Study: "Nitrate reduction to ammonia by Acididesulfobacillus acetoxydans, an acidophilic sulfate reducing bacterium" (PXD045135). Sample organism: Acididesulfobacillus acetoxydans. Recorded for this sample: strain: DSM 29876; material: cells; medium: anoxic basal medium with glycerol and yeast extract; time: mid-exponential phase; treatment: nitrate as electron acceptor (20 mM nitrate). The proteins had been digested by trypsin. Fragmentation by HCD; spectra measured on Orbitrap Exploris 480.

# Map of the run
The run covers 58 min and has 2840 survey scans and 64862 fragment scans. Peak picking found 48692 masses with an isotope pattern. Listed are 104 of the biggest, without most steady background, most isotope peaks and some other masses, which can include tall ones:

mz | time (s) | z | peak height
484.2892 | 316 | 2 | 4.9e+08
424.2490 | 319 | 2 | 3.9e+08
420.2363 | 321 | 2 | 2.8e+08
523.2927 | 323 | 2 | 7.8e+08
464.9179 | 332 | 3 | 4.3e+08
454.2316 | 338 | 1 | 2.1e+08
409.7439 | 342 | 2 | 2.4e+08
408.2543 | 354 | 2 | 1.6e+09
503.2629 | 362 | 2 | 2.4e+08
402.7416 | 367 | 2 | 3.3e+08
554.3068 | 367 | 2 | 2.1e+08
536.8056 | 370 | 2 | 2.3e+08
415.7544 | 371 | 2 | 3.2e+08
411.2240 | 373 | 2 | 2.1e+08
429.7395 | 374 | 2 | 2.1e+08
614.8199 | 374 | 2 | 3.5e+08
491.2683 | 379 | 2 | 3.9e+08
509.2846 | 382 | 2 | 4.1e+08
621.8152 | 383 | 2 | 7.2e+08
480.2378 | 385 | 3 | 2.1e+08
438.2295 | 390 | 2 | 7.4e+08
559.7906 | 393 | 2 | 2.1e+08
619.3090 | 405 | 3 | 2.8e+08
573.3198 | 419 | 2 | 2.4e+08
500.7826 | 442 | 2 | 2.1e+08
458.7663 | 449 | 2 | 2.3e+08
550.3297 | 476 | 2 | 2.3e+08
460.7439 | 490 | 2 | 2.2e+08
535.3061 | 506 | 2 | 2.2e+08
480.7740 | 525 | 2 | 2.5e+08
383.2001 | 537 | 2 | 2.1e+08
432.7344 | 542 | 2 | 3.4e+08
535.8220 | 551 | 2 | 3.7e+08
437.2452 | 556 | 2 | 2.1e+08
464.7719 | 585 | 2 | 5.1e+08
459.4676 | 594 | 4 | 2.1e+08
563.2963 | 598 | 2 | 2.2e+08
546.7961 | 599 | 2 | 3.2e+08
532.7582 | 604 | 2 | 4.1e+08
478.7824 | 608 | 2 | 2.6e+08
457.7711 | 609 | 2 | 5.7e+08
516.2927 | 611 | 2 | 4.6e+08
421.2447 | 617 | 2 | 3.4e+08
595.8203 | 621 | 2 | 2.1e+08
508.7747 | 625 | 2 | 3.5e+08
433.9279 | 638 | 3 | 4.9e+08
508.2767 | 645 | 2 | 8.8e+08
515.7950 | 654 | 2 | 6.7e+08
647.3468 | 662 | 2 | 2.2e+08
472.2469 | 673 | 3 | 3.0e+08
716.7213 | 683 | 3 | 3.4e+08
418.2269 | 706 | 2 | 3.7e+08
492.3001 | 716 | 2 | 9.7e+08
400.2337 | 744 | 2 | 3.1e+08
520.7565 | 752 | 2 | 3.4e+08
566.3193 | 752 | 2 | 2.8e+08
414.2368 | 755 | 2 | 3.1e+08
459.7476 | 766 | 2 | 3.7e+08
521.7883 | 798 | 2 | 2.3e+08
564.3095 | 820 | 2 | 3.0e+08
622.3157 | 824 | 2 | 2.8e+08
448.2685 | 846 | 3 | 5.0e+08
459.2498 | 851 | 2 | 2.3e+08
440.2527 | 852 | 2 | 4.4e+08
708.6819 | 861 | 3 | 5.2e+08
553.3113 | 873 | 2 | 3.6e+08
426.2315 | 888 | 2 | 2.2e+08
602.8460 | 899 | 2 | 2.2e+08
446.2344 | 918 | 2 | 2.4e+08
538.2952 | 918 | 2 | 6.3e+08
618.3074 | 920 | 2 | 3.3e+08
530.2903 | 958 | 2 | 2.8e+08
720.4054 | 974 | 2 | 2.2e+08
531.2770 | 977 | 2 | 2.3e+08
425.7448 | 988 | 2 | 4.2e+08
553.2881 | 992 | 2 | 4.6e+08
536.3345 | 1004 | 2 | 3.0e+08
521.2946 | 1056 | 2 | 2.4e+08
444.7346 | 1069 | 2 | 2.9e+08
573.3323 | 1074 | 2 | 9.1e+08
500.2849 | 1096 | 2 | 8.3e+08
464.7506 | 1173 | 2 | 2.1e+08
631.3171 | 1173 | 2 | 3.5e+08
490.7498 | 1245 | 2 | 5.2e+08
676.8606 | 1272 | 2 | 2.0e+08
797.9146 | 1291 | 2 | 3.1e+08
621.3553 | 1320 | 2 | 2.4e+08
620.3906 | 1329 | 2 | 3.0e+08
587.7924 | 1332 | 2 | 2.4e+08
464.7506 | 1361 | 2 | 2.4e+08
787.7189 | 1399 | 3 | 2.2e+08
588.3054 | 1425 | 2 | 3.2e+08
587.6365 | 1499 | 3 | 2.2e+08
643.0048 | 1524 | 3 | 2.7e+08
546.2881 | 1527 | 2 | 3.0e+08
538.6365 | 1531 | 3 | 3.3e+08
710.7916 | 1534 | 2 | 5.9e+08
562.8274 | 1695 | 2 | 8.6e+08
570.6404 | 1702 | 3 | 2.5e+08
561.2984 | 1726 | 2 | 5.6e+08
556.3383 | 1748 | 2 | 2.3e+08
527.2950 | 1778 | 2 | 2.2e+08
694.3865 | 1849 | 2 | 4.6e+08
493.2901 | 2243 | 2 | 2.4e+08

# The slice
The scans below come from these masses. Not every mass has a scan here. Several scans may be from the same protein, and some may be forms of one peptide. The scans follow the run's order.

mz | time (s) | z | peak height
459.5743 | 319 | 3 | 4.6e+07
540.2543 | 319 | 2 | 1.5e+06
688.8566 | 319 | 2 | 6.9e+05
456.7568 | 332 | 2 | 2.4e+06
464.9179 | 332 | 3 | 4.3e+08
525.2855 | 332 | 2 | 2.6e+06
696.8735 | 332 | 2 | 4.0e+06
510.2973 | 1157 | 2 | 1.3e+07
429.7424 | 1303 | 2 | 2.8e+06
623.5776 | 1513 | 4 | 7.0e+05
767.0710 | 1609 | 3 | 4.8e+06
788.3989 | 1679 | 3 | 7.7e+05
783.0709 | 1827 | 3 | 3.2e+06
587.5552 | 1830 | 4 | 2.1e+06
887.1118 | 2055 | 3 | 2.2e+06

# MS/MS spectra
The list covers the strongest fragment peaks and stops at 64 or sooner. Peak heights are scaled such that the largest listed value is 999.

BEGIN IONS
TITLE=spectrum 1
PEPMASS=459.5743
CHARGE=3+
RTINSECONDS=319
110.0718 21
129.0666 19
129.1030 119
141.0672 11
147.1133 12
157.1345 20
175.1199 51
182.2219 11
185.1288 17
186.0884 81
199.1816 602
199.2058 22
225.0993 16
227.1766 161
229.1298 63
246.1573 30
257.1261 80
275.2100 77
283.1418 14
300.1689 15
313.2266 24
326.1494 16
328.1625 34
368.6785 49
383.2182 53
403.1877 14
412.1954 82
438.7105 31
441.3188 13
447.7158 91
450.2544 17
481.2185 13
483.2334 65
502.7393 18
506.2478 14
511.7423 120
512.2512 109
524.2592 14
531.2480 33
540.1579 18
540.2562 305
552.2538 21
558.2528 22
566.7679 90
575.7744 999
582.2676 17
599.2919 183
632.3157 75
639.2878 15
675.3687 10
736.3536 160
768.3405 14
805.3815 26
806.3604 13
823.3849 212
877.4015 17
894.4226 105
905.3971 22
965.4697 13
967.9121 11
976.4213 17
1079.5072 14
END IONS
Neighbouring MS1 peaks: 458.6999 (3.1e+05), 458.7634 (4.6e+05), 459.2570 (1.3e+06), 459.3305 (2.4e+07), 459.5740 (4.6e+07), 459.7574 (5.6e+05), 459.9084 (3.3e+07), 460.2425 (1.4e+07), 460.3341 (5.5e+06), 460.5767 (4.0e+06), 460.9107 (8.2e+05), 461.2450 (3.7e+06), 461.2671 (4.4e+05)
Explained peaks: 110.0718 [imm. H] | 129.0666 [int. AG] | 157.1345 [int. IA-CO] | 175.1199 [y1+] | 185.1288 [int. IA] | 186.0884 [int. AGG] | 199.1816 [a2+] | 225.0993 [int. SH] | 227.1766 [b2+] | 229.1298 [y2-NH3+] | 246.1573 [y2+] | 257.1261 [int. AGGA] | 368.6785 [y6++] | 383.2182 [y3+] | 403.1877 [y7-H2O++] | 412.1954 [y7++] | 438.7105 [y8-H2O++] | 447.7158 [y8++] | 483.2334 [y9++] | 502.7393 [y10-H2O++] | 511.7423 [y10++] | 531.2480 [y11-H2O++] | 540.2562 [y11++] | 566.7679 [y12-H2O++] | 575.7744 [y12++] | 582.2676 [y5-NH3+] | 599.2919 [y5+] | 632.3157 [y13++] | 736.3536 [y6+] | 805.3815 [y7-H2O+] | 806.3604 [y7-NH3+] | 823.3849 [y7+] | 877.4015 [y8-NH3+] | 894.4226 [y8+] | 965.4697 [y9+] | 1079.5072 [y11+]
Top candidate: LIAGGAASHSEHAR - 0.99
From: Carbon monoxide dehydrogenase (DEACI_1305, A0A8S0WZ83)

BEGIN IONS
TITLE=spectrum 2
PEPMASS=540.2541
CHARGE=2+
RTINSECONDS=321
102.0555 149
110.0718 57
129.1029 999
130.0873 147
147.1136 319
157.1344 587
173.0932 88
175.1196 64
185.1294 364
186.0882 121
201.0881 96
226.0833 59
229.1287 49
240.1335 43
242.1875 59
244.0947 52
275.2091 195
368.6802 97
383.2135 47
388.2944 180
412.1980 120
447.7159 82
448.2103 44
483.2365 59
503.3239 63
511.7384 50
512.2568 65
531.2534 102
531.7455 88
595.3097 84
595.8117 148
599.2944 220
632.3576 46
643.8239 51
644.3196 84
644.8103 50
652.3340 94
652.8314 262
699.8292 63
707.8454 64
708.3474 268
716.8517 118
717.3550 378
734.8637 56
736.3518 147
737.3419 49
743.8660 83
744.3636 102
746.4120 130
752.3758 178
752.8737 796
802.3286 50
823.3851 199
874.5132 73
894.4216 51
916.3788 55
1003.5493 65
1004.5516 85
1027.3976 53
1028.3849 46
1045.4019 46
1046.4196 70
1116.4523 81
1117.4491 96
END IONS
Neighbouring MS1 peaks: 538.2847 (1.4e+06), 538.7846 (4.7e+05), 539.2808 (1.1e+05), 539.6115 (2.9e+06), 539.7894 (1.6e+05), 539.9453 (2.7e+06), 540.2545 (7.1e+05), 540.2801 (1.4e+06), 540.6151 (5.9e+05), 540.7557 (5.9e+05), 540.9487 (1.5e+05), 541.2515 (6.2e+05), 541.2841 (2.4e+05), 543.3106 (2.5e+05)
Against scan 1, the neutral mass is about 297.21 Da lighter. The two peak together, so the shorter may have broken off the longer in the ion source. Shared peaks include that scan's y6+, y6++, y7+, y7++, y8+, y8++, y9++ and y10++.
Explained peaks: 102.0555 [imm. E] | 110.0718 [imm. H] | 175.1196 [y1+] | 186.0882 [b3+] | 229.1287 [y2-NH3+] | 368.6802 [y6++] | 383.2135 [y3+] | 412.1980 [y7++] | 447.7159 [y8++] | 483.2365 [y9++] | 511.7384 [y10++] | 512.2568 [y4+] | 531.2534 [precursor-H2O++] | 531.7455 [precursor-NH3++] | 599.2944 [y5+] | 736.3518 [y6+] | 823.3851 [y7+] | 894.4216 [y8+]
Top candidate: GGAASHSEHAR - 0.99
From: Carbon monoxide dehydrogenase (DEACI_1305, A0A8S0WZ83)

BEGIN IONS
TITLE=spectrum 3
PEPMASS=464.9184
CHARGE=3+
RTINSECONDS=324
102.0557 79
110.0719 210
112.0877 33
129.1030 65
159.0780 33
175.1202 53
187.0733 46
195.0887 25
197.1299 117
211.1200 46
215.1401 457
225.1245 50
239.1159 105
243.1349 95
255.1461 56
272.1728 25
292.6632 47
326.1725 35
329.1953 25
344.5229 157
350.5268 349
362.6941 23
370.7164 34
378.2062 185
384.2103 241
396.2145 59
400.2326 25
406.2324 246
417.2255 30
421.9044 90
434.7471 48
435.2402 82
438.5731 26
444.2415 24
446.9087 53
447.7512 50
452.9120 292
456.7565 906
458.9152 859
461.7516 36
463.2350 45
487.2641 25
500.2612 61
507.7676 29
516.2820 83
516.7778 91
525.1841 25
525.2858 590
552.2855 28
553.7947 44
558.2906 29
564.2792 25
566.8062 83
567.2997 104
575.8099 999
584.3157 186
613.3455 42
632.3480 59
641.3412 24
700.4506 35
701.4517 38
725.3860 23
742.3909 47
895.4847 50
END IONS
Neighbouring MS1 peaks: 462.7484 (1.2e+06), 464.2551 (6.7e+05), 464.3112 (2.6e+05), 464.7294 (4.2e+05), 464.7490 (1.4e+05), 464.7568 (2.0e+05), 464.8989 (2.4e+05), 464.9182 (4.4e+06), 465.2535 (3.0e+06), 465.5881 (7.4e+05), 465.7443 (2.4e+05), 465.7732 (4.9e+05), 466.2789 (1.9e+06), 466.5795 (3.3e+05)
Explained peaks: 102.0557 [a1+] | 110.0719 [imm. H] | 112.0877 [imm. R-NH3] | 175.1202 [y1+] | 211.1200 [int. TH-CO] | 215.1401 [a2+] | 225.1245 [b2-H2O+] | 239.1159 [int. TH] | 243.1349 [b2+] | 255.1461 [y2-NH3+] | 272.1728 [y2+] | 292.6632 [y6++] | 326.1725 [b3-H2O+] | 329.1953 [int. TAR] | 350.5268 [y10+++] | 370.7164 [y7++] | 384.2103 [y11+++] | 396.2145 [b7-H2O++] | 400.2326 [y4+] | 406.2324 [y8++] | 421.9044 [y12+++] | 447.7512 [y9-H2O++] | 456.7565 [y9++] | 458.9152 [precursor-H2O+++] | 463.2350 [b4-H2O+] | 487.2641 [y5+] | 516.2820 [y10-H2O++] | 516.7778 [y10-NH3++] | 525.2858 [y10++] | 552.2855 [b11-H2O++] | 564.2792 [b5-H2O+] | 566.8062 [y11-H2O++] | 575.8099 [y11++] | 584.3157 [y6+] | 632.3480 [y12++] | 895.4847 [y9-NH3+]
Top candidate: ELTHTARPSGAPR - 0.99
From: Carbon monoxide dehydrogenase (DEACI_1305, A0A8S0WZ83)

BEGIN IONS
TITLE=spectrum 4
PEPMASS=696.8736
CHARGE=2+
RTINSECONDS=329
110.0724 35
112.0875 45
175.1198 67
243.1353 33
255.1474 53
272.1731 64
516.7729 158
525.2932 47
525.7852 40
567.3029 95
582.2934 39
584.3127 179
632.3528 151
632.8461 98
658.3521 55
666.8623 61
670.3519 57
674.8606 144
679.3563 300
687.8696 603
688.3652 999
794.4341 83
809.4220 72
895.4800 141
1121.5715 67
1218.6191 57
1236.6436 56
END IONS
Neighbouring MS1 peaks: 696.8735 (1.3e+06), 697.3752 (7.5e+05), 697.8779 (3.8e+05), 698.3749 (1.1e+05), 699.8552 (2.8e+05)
The same neutral mass as scan 3, at another charge and at about the same time. Shared peaks include that scan's b2+, y1+, y2+, y6+, y10++ and y12++.
Explained peaks: 110.0724 [imm. H] | 112.0875 [imm. R-NH3] | 175.1198 [y1+] | 243.1353 [b2+] | 255.1474 [y2-NH3+] | 272.1731 [y2+] | 516.7729 [b10-H2O++] | 525.2932 [y10++] | 567.3029 [y11-NH3++] | 582.2934 [b5+] | 584.3127 [y6+] | 632.3528 [y12++] | 687.8696 [precursor-H2O++] | 688.3652 [precursor-NH3++] | 794.4341 [y8-NH3+] | 809.4220 [b7+] | 895.4800 [y9-NH3+] | 1121.5715 [b11+] | 1218.6191 [b12+]
Top candidate: ELTHTARPSGAPR - 0.99
From: Carbon monoxide dehydrogenase (DEACI_1305, A0A8S0WZ83)

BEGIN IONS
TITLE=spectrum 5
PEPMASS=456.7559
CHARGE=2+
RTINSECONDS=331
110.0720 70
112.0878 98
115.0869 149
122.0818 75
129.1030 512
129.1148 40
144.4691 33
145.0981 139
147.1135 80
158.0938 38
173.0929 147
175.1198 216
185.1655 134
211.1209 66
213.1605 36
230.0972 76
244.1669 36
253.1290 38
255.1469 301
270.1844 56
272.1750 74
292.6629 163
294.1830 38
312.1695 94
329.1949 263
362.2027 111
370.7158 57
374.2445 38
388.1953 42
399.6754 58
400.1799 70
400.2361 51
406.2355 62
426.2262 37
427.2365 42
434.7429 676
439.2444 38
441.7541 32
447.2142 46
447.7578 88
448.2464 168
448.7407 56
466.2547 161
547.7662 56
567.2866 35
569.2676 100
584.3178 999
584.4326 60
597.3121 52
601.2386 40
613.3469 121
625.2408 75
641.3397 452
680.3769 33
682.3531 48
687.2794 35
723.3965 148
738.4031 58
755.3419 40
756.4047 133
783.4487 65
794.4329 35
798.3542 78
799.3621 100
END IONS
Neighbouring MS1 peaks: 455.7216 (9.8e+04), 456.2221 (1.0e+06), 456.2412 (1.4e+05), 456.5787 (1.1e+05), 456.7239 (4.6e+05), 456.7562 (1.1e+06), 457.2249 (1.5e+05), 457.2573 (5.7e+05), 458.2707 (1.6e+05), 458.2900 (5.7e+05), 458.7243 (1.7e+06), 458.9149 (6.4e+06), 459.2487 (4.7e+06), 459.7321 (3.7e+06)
Against scan 4, this peptide measures about 480.24 Da lighter. The two peak together, so the shorter may have broken off the longer in the ion source. Shared peaks include scan 4's y1+, y2+ and y6+. Moved by the same mass: scan 4's b7+ to 329.1949 (b3+ here), b11+ to 641.3397 (b7+ here).
Explained peaks: 112.0878 [imm. R-NH3] | 129.1148 [imm. R] | 145.0981 [a2+] | 158.0938 [y1-NH3+] | 173.0929 [b2+] | 175.1198 [y1+] | 255.1469 [y2-NH3+] | 272.1750 [y2+] | 292.6629 [y6++] | 312.1695 [b3-NH3+] | 329.1949 [b3+] | 362.2027 [y7-NH3++] | 370.7158 [y7++] | 400.2361 [y4+] | 406.2355 [y8++] | 448.2464 [precursor-NH3++] | 567.2866 [y6-NH3+] | 584.3178 [y6+] | 613.3469 [a7+] | 641.3397 [b7+] | 723.3965 [y7-NH3+] | 794.4329 [y8-NH3+]
Top candidate: TARPSGAPR - 0.99
From: Carbon monoxide dehydrogenase (DEACI_1305, A0A8S0WZ83)

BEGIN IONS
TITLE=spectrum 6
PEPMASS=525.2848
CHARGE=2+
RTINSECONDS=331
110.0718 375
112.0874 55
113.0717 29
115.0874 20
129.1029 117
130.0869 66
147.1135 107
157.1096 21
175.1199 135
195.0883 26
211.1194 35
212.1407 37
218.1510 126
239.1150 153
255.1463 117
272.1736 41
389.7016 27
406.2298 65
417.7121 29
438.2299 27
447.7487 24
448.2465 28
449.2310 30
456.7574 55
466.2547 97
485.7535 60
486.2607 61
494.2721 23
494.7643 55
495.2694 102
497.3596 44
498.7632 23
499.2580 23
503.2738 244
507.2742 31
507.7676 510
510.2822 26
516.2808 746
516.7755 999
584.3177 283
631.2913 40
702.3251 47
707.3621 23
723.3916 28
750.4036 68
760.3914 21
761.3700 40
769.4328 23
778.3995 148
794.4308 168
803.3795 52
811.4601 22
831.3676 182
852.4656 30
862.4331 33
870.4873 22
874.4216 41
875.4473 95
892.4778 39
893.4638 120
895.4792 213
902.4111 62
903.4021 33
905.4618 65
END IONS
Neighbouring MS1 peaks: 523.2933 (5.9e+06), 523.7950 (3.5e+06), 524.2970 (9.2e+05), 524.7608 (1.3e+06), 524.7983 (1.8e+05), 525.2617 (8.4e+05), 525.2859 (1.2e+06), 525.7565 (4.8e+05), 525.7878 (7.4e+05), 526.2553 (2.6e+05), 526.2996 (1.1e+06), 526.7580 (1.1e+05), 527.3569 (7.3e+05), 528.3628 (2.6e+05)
Against scan 5, this peptide measures about 137.06 Da heavier. The two peak together, so the shorter may have broken off the longer in the ion source. The peaks in common include scan 5's y1+, y2+, y6+ and y8++. Shifted by that mass: that scan's b3+ to 466.2547 (b4+ here), b7+ to 778.3995 (b8+ here).
Explained peaks: 110.0718 [imm. H] | 112.0874 [imm. R-NH3] | 157.1096 [y1-H2O+] | 175.1199 [y1+] | 211.1194 [a2+] | 239.1150 [b2+] | 255.1463 [y2-NH3+] | 272.1736 [y2+] | 389.7016 [b8++] | 406.2298 [y8++] | 438.2299 [b9++] | 447.7487 [y9-H2O++] | 448.2465 [b4-H2O+] | 449.2310 [b4-NH3+] | 456.7574 [y9++] | 466.2547 [b4+] | 516.2808 [precursor-H2O++] | 516.7755 [precursor-NH3++] | 584.3177 [y6+] | 707.3621 [b7+] | 723.3916 [y7-NH3+] | 750.4036 [a8+] | 760.3914 [b8-H2O+] | 761.3700 [b8-NH3+] | 778.3995 [b8+] | 794.4308 [y8-NH3+] | 811.4601 [y8+] | 875.4473 [b9+] | 895.4792 [y9-NH3+]
Top candidate: HTARPSGAPR - 0.99
From: Carbon monoxide dehydrogenase (DEACI_1305, A0A8S0WZ83)

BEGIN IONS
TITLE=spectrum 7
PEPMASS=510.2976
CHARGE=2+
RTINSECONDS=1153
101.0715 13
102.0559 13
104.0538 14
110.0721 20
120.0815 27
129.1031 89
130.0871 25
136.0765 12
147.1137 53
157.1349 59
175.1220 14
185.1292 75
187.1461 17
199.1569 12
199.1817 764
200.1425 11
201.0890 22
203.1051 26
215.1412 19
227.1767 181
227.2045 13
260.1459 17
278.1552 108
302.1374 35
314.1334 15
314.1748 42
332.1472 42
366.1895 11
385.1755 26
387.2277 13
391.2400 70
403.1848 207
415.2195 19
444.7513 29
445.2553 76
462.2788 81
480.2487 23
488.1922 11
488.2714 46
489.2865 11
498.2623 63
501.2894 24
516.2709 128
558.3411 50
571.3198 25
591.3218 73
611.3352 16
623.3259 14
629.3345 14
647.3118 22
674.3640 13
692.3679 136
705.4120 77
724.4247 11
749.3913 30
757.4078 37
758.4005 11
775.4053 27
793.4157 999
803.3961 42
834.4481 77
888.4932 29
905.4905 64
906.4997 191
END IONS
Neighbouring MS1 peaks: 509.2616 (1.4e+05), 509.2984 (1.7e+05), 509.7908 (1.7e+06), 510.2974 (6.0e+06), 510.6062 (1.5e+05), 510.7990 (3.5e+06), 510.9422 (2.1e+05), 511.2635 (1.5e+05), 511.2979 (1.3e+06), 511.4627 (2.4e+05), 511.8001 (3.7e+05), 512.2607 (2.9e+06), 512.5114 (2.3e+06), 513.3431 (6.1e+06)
Explained peaks: 102.0559 [imm. E] | 104.0538 [imm. M] | 129.1031 [y1-H2O+] | 130.0871 [y1-NH3+] | 147.1137 [y1+] | 187.1461 [int. IT-CO] | 199.1817 [a2+] | 201.0890 [int. EA] | 203.1051 [int. TT] | 215.1412 [int. IT] | 227.1767 [b2+] | 260.1459 [y2-H2O+] | 278.1552 [y2+] | 302.1374 [int. TEA] | 332.1472 [int. TTE] | 391.2400 [y3+] | 403.1848 [int. TTEA] | 415.2195 [int. TEAI] | 444.7513 [y8-H2O++] | 445.2553 [y4-NH3+] | 462.2788 [y4+] | 501.2894 [precursor-H2O++] | 591.3218 [y5+] | 674.3640 [y6-H2O+] | 692.3679 [y6+] | 724.4247 [b7-H2O+] | 775.4053 [y7-H2O+] | 793.4157 [y7+] | 888.4932 [y8-H2O+] | 906.4997 [y8+]
Top candidate: IITTEAIMK - 0.99
From: Carbon monoxide dehydrogenase (DEACI_1305, A0A8S0WZ83)
Likely also present: IAEFIAQAR (2+, m/z 509.79): 175.1220 [y1+] | 185.1292 [b2+] | 314.1748 [b3+] | 558.3411 [y5+] | 705.4120 [y6+] | 834.4481 [y7+] | 905.4905 [y8+]

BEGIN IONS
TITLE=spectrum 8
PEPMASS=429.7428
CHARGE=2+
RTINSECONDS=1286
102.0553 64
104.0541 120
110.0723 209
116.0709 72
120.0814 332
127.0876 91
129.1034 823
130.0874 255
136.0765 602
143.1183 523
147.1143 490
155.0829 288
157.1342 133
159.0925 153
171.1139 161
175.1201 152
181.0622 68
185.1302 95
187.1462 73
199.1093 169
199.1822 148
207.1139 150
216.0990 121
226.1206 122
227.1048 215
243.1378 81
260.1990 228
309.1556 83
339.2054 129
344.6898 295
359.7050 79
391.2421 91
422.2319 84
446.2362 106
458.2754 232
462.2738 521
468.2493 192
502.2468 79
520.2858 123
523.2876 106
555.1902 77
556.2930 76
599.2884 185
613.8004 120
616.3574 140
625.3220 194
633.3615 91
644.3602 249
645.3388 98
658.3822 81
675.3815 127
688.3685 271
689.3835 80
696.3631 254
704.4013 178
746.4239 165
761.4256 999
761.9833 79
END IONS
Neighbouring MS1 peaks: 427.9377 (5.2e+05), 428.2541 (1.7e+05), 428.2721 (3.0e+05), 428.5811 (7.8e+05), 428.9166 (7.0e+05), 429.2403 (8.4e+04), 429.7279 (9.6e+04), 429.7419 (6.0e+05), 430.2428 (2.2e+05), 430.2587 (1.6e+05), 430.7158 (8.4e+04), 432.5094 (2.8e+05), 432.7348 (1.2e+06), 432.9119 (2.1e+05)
Explained peaks: 102.0553 [imm. E] | 104.0541 [imm. M] | 127.0876 [a2+] | 129.1034 [y1-H2O+] | 130.0874 [y1-NH3+] | 147.1143 [y1+] | 155.0829 [b2+] | 226.1206 [b3+] | 260.1990 [y2+] | 339.2054 [b4+] | 391.2421 [y3+] | 468.2493 [b5+] | 520.2858 [y4+] | 599.2884 [b6+] | 633.3615 [y5+] | 704.4013 [y6+] | 761.4256 [y7+]
Top candidate: PGALEMLK - 0.99
From: Carbon monoxide dehydrogenase (DEACI_1305, A0A8S0WZ83)

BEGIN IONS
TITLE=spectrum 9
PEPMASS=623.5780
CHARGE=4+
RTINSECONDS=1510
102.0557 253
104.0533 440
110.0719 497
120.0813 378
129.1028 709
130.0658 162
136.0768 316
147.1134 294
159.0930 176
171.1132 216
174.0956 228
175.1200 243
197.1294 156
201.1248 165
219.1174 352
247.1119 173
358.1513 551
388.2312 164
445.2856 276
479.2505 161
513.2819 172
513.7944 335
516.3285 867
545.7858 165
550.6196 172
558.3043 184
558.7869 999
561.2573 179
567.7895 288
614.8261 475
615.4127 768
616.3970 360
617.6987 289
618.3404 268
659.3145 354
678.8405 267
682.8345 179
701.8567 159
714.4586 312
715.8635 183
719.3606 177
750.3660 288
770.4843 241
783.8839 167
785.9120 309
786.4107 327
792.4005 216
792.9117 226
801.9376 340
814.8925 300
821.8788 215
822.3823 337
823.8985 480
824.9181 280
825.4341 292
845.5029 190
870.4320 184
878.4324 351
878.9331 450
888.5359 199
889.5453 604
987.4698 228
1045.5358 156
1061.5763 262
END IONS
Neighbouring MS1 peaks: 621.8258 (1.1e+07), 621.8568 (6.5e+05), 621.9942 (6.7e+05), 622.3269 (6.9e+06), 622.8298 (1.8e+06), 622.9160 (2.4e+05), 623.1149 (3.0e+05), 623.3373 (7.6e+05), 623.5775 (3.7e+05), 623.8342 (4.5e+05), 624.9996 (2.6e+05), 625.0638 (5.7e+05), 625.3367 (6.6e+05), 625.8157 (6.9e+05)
Explained peaks: 102.0557 [imm. E] | 104.0533 [imm. M] | 110.0719 [imm. H] | 129.1028 [y1-H2O+] | 147.1134 [y1+] | 219.1174 [a2+] | 247.1119 [b2+] | 445.2856 [y4+] | 516.3285 [y5+] | 561.2573 [b10++] | 659.3145 [b12++] | 714.4586 [y7+] | 715.8635 [b13++] | 750.3660 [b14-H2O++] | 814.8925 [b15-H2O++] | 823.8985 [b15++] | 845.5029 [y8+] | 1061.5763 [y10+]
Top candidate: M[Oxidation]VNIAMHGHNPVLSEMVVAAARK - 0.80 or MVNIAM[Oxidation]HGHNPVLSEMVVAAARK - 0.05
Same sequence; the site is what is uncertain.
From: Carbon monoxide dehydrogenase (DEACI_1305, A0A8S0WZ83)

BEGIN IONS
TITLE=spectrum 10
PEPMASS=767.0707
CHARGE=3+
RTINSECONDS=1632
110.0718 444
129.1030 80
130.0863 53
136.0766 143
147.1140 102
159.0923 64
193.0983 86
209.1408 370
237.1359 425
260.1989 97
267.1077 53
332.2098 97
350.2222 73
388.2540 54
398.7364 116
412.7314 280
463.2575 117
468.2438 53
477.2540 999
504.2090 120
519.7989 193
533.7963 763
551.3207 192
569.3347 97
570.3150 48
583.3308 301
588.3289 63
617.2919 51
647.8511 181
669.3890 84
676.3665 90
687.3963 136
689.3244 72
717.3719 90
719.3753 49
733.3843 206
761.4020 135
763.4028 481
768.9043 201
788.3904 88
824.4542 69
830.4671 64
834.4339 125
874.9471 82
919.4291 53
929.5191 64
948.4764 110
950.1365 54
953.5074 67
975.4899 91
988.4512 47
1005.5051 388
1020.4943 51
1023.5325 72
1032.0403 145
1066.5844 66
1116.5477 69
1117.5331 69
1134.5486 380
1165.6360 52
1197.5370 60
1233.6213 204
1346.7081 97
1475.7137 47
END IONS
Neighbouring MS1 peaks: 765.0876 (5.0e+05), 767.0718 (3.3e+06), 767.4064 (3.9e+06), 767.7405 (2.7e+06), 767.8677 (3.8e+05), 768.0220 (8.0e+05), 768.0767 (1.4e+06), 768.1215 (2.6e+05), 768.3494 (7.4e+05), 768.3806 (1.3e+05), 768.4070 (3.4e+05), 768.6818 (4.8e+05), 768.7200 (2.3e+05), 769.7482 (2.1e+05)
Explained peaks: 110.0718 [imm. H] | 129.1030 [y1-H2O+] | 130.0863 [y1-NH3+] | 136.0766 [imm. Y] | 147.1140 [y1+] | 209.1408 [a2+] | 237.1359 [b2+] | 260.1989 [y2+] | 267.1077 [int. HE] | 332.2098 [b3-H2O+] | 350.2222 [b3+] | 388.2540 [y3+] | 412.7314 [b7++] | 468.2438 [b8-H2O++] | 477.2540 [b8++] | 504.2090 [int. PDYQ] | 533.7963 [b9++] | 551.3207 [y4+] | 570.3150 [b5-H2O+] | 583.3308 [b10++] | 588.3289 [b5+] | 617.2919 [int. PDYQI] | 647.8511 [b11++] | 669.3890 [b6-H2O+] | 676.3665 [b12++] | 687.3963 [b6+] | 733.3843 [b13++] | 761.4020 [precursor-NH3+++] | 763.4028 [y6+] | 768.9043 [b14++] | 824.4542 [b7+] | 834.4339 [y7+] | 874.9471 [b16++] | 948.4764 [y8+] | 953.5074 [b8+] | 975.4899 [y17++] | 1005.5051 [y9+] | 1020.4943 [b18++] | 1023.5325 [y18-NH3++] | 1032.0403 [y18++] | 1066.5844 [b9+] | 1116.5477 [y10-H2O+] | 1117.5331 [y10-NH3+] | 1134.5486 [y10+] | 1233.6213 [y11+] | 1346.7081 [y12+]
Top candidate: HVLHTVHELVEGNAPDYQIK - 0.99
From: Carbon monoxide dehydrogenase (DEACI_1305, A0A8S0WZ83)

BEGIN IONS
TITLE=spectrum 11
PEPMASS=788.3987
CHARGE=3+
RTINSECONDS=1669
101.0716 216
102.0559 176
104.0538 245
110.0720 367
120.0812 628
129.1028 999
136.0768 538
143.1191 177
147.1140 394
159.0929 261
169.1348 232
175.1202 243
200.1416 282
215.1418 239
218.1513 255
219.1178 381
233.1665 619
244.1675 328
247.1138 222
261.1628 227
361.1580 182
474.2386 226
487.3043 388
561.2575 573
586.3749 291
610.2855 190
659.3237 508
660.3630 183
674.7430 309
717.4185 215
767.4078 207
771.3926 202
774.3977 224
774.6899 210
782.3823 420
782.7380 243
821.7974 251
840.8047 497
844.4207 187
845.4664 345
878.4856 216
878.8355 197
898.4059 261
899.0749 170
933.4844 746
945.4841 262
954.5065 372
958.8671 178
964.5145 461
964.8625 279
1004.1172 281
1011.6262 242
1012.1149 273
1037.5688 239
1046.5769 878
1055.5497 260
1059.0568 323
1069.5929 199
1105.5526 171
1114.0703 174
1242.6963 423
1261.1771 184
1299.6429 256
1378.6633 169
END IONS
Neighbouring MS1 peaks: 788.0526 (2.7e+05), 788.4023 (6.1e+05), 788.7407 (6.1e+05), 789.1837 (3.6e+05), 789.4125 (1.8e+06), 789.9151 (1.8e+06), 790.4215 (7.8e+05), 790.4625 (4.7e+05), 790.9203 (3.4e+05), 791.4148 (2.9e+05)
Explained peaks: 102.0559 [imm. E] | 104.0538 [imm. M] | 110.0720 [imm. H] | 175.1202 [y1+] | 219.1178 [a2+] | 247.1138 [b2+] | 361.1580 [b3+] | 474.2386 [b4+] | 487.3043 [y5+] | 561.2575 [b10++] | 586.3749 [y6+] | 659.3237 [b12++] | 717.4185 [y7+] | 767.4078 [y15-NH3++] | 782.7380 [precursor-NH3+++] | 933.4844 [y9+] | 945.4841 [y18++] | 1046.5769 [y10+] | 1059.0568 [y20++] | 1242.6963 [y12+] | 1299.6429 [b12-H2O+]
Top candidate: M[Oxidation]VNIAMHGHNPVLSEMVVAAAR - 0.90
From: Carbon monoxide dehydrogenase (DEACI_1305, A0A8S0WZ83)

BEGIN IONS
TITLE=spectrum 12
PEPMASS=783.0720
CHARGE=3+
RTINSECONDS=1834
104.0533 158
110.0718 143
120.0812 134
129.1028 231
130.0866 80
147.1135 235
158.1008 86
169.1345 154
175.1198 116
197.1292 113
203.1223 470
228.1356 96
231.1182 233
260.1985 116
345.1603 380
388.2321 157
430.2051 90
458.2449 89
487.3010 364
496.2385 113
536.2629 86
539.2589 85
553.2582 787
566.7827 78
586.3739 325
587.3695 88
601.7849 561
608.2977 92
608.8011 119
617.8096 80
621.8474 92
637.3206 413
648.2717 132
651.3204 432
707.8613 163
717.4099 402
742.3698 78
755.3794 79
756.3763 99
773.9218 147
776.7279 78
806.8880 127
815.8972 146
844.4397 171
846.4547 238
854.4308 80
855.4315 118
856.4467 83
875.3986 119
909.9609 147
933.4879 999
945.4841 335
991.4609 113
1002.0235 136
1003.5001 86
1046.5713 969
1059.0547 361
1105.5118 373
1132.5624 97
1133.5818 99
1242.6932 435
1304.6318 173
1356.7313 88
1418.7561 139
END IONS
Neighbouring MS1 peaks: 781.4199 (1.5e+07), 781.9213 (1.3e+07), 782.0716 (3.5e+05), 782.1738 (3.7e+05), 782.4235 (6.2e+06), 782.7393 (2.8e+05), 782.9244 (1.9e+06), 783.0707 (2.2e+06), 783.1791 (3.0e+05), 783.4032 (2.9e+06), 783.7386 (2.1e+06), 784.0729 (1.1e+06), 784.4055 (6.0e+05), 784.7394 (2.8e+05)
Relative to scan 11, the neutral mass is about 15.98 Da lighter. Recurring here: that scan's y5+, y6+, y7+, y9+, y10+, y12+, y18++ and y20++. Moved by the same mass, divided by the ion's charge: that scan's b10++ to 553.2582, b12++ to 651.3204.
Explained peaks: 104.0533 [imm. M] | 110.0718 [imm. H] | 169.1345 [int. PV-CO] | 175.1198 [y1+] | 197.1292 [int. PV] | 203.1223 [a2+] | 228.1356 [int. NI] | 231.1182 [b2+] | 345.1603 [b3+] | 388.2321 [y4+] | 458.2449 [b4+] | 487.3010 [y5+] | 496.2385 [b9++] | 553.2582 [b10++] | 586.3739 [y6+] | 601.7849 [b11++] | 621.8474 [y12++] | 651.3204 [b12++] | 707.8613 [b13++] | 717.4099 [y7+] | 742.3698 [b14-H2O++] | 806.8880 [b15-H2O++] | 815.8972 [b15++] | 844.4397 [y16++] | 846.4547 [y8+] | 909.9609 [y17++] | 933.4879 [y9+] | 945.4841 [y18++] | 991.4609 [b9+] | 1002.0235 [y19++] | 1046.5713 [y10+] | 1059.0547 [y20++] | 1105.5118 [b10+] | 1242.6932 [y12+] | 1356.7313 [y13+]
Top candidate: MVNIAMHGHNPVLSEMVVAAAR - 0.99
From: Carbon monoxide dehydrogenase (DEACI_1305, A0A8S0WZ83)

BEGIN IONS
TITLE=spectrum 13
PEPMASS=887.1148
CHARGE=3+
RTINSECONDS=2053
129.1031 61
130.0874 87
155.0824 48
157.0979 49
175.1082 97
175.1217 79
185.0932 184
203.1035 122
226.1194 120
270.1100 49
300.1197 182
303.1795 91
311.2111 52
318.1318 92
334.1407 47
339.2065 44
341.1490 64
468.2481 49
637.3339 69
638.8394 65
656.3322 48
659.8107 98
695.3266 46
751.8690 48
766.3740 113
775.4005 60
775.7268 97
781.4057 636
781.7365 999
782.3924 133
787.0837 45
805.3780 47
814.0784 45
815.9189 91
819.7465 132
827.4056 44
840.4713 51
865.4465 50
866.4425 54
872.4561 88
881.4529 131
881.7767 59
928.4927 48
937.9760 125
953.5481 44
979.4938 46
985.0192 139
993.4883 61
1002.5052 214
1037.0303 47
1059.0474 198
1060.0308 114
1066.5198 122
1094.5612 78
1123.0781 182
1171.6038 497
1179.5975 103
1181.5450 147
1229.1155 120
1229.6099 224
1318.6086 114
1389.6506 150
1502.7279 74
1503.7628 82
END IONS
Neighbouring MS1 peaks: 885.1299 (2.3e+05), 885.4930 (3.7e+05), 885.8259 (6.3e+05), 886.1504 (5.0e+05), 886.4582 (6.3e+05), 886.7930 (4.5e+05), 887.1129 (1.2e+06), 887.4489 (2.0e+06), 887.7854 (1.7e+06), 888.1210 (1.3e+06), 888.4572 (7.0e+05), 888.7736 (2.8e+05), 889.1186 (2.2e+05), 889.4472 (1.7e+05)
Explained peaks: 155.0824 [int. PG] | 175.1082 [a2+] | 175.1217 [y1+] | 185.0932 [b2-H2O+] | 203.1035 [b2+] | 226.1194 [int. PGA] | 270.1100 [int. DPG] | 300.1197 [b3-H2O+] | 318.1318 [b3+] | 339.2065 [int. PGAL] | 341.1490 [int. DPGA] | 468.2481 [int. PGALE] | 637.3339 [y5+] | 656.3322 [b7+] | 659.8107 [y11++] | 695.3266 [y12++] | 751.8690 [y13++] | 766.3740 [y6+] | 781.4057 [y21+++] | 781.7365 [y21+++ iso1] | 815.9189 [y14++] | 819.7465 [y22+++] | 865.4465 [y7+] | 866.4425 [y7+ iso1] | 872.4561 [y15++] | 937.9760 [y16++] | 979.4938 [y8+] | 993.4883 [y17-H2O++] | 1002.5052 [y17++] | 1059.0474 [y18++] | 1066.5198 [y9+] | 1094.5612 [y19++] | 1123.0781 [y20++] | 1171.6038 [y21++] | 1181.5450 [y10+] | 1229.1155 [y22++] | 1229.6099 [y22++ iso1] | 1318.6086 [y11+] | 1389.6506 [y12+] | 1502.7279 [y13+]
Top candidate: TTDPGALEMLKIAHDSNVETVFDR - 0.99
From: Carbon monoxide dehydrogenase (DEACI_1305, A0A8S0WZ83)

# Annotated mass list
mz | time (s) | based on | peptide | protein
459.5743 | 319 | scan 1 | LIAGGAASHSEHAR | Carbon monoxide dehydrogenase (A0A8S0WZ83)
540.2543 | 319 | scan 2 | GGAASHSEHAR | Carbon monoxide dehydrogenase (A0A8S0WZ83)
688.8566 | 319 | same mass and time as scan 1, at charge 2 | LIAGGAASHSEHAR | Carbon monoxide dehydrogenase (A0A8S0WZ83)
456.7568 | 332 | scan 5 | TARPSGAPR | Carbon monoxide dehydrogenase (A0A8S0WZ83)
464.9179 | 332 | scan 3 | ELTHTARPSGAPR | Carbon monoxide dehydrogenase (A0A8S0WZ83)
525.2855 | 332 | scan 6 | HTARPSGAPR | Carbon monoxide dehydrogenase (A0A8S0WZ83)
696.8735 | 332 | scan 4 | ELTHTARPSGAPR | Carbon monoxide dehydrogenase (A0A8S0WZ83)
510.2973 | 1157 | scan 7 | IITTEAIMK | Carbon monoxide dehydrogenase (A0A8S0WZ83)
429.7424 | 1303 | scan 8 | PGALEMLK | Carbon monoxide dehydrogenase (A0A8S0WZ83)
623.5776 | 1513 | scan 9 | M[Oxidation]VNIAMHGHNPVLSEMVVAAARK (site uncertain) | Carbon monoxide dehydrogenase (A0A8S0WZ83)
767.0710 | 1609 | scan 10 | HVLHTVHELVEGNAPDYQIK | Carbon monoxide dehydrogenase (A0A8S0WZ83)
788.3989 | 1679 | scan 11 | M[Oxidation]VNIAMHGHNPVLSEMVVAAAR | Carbon monoxide dehydrogenase (A0A8S0WZ83)
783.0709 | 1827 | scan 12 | MVNIAMHGHNPVLSEMVVAAAR | Carbon monoxide dehydrogenase (A0A8S0WZ83)
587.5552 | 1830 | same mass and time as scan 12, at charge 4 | MVNIAMHGHNPVLSEMVVAAAR | Carbon monoxide dehydrogenase (A0A8S0WZ83)
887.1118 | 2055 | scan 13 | TTDPGALEMLKIAHDSNVETVFDR | Carbon monoxide dehydrogenase (A0A8S0WZ83)

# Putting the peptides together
- Scans 1, 2, 3, 4, 5, 6, 7, 8, 9, 10, 11, 12 and 13: 11 peptides of Carbon monoxide dehydrogenase (DEACI_1305, A0A8S0WZ83). These scans cover residues 6-18, 28-51, 105-138, 274-296 and 370-378 of its 672 residues.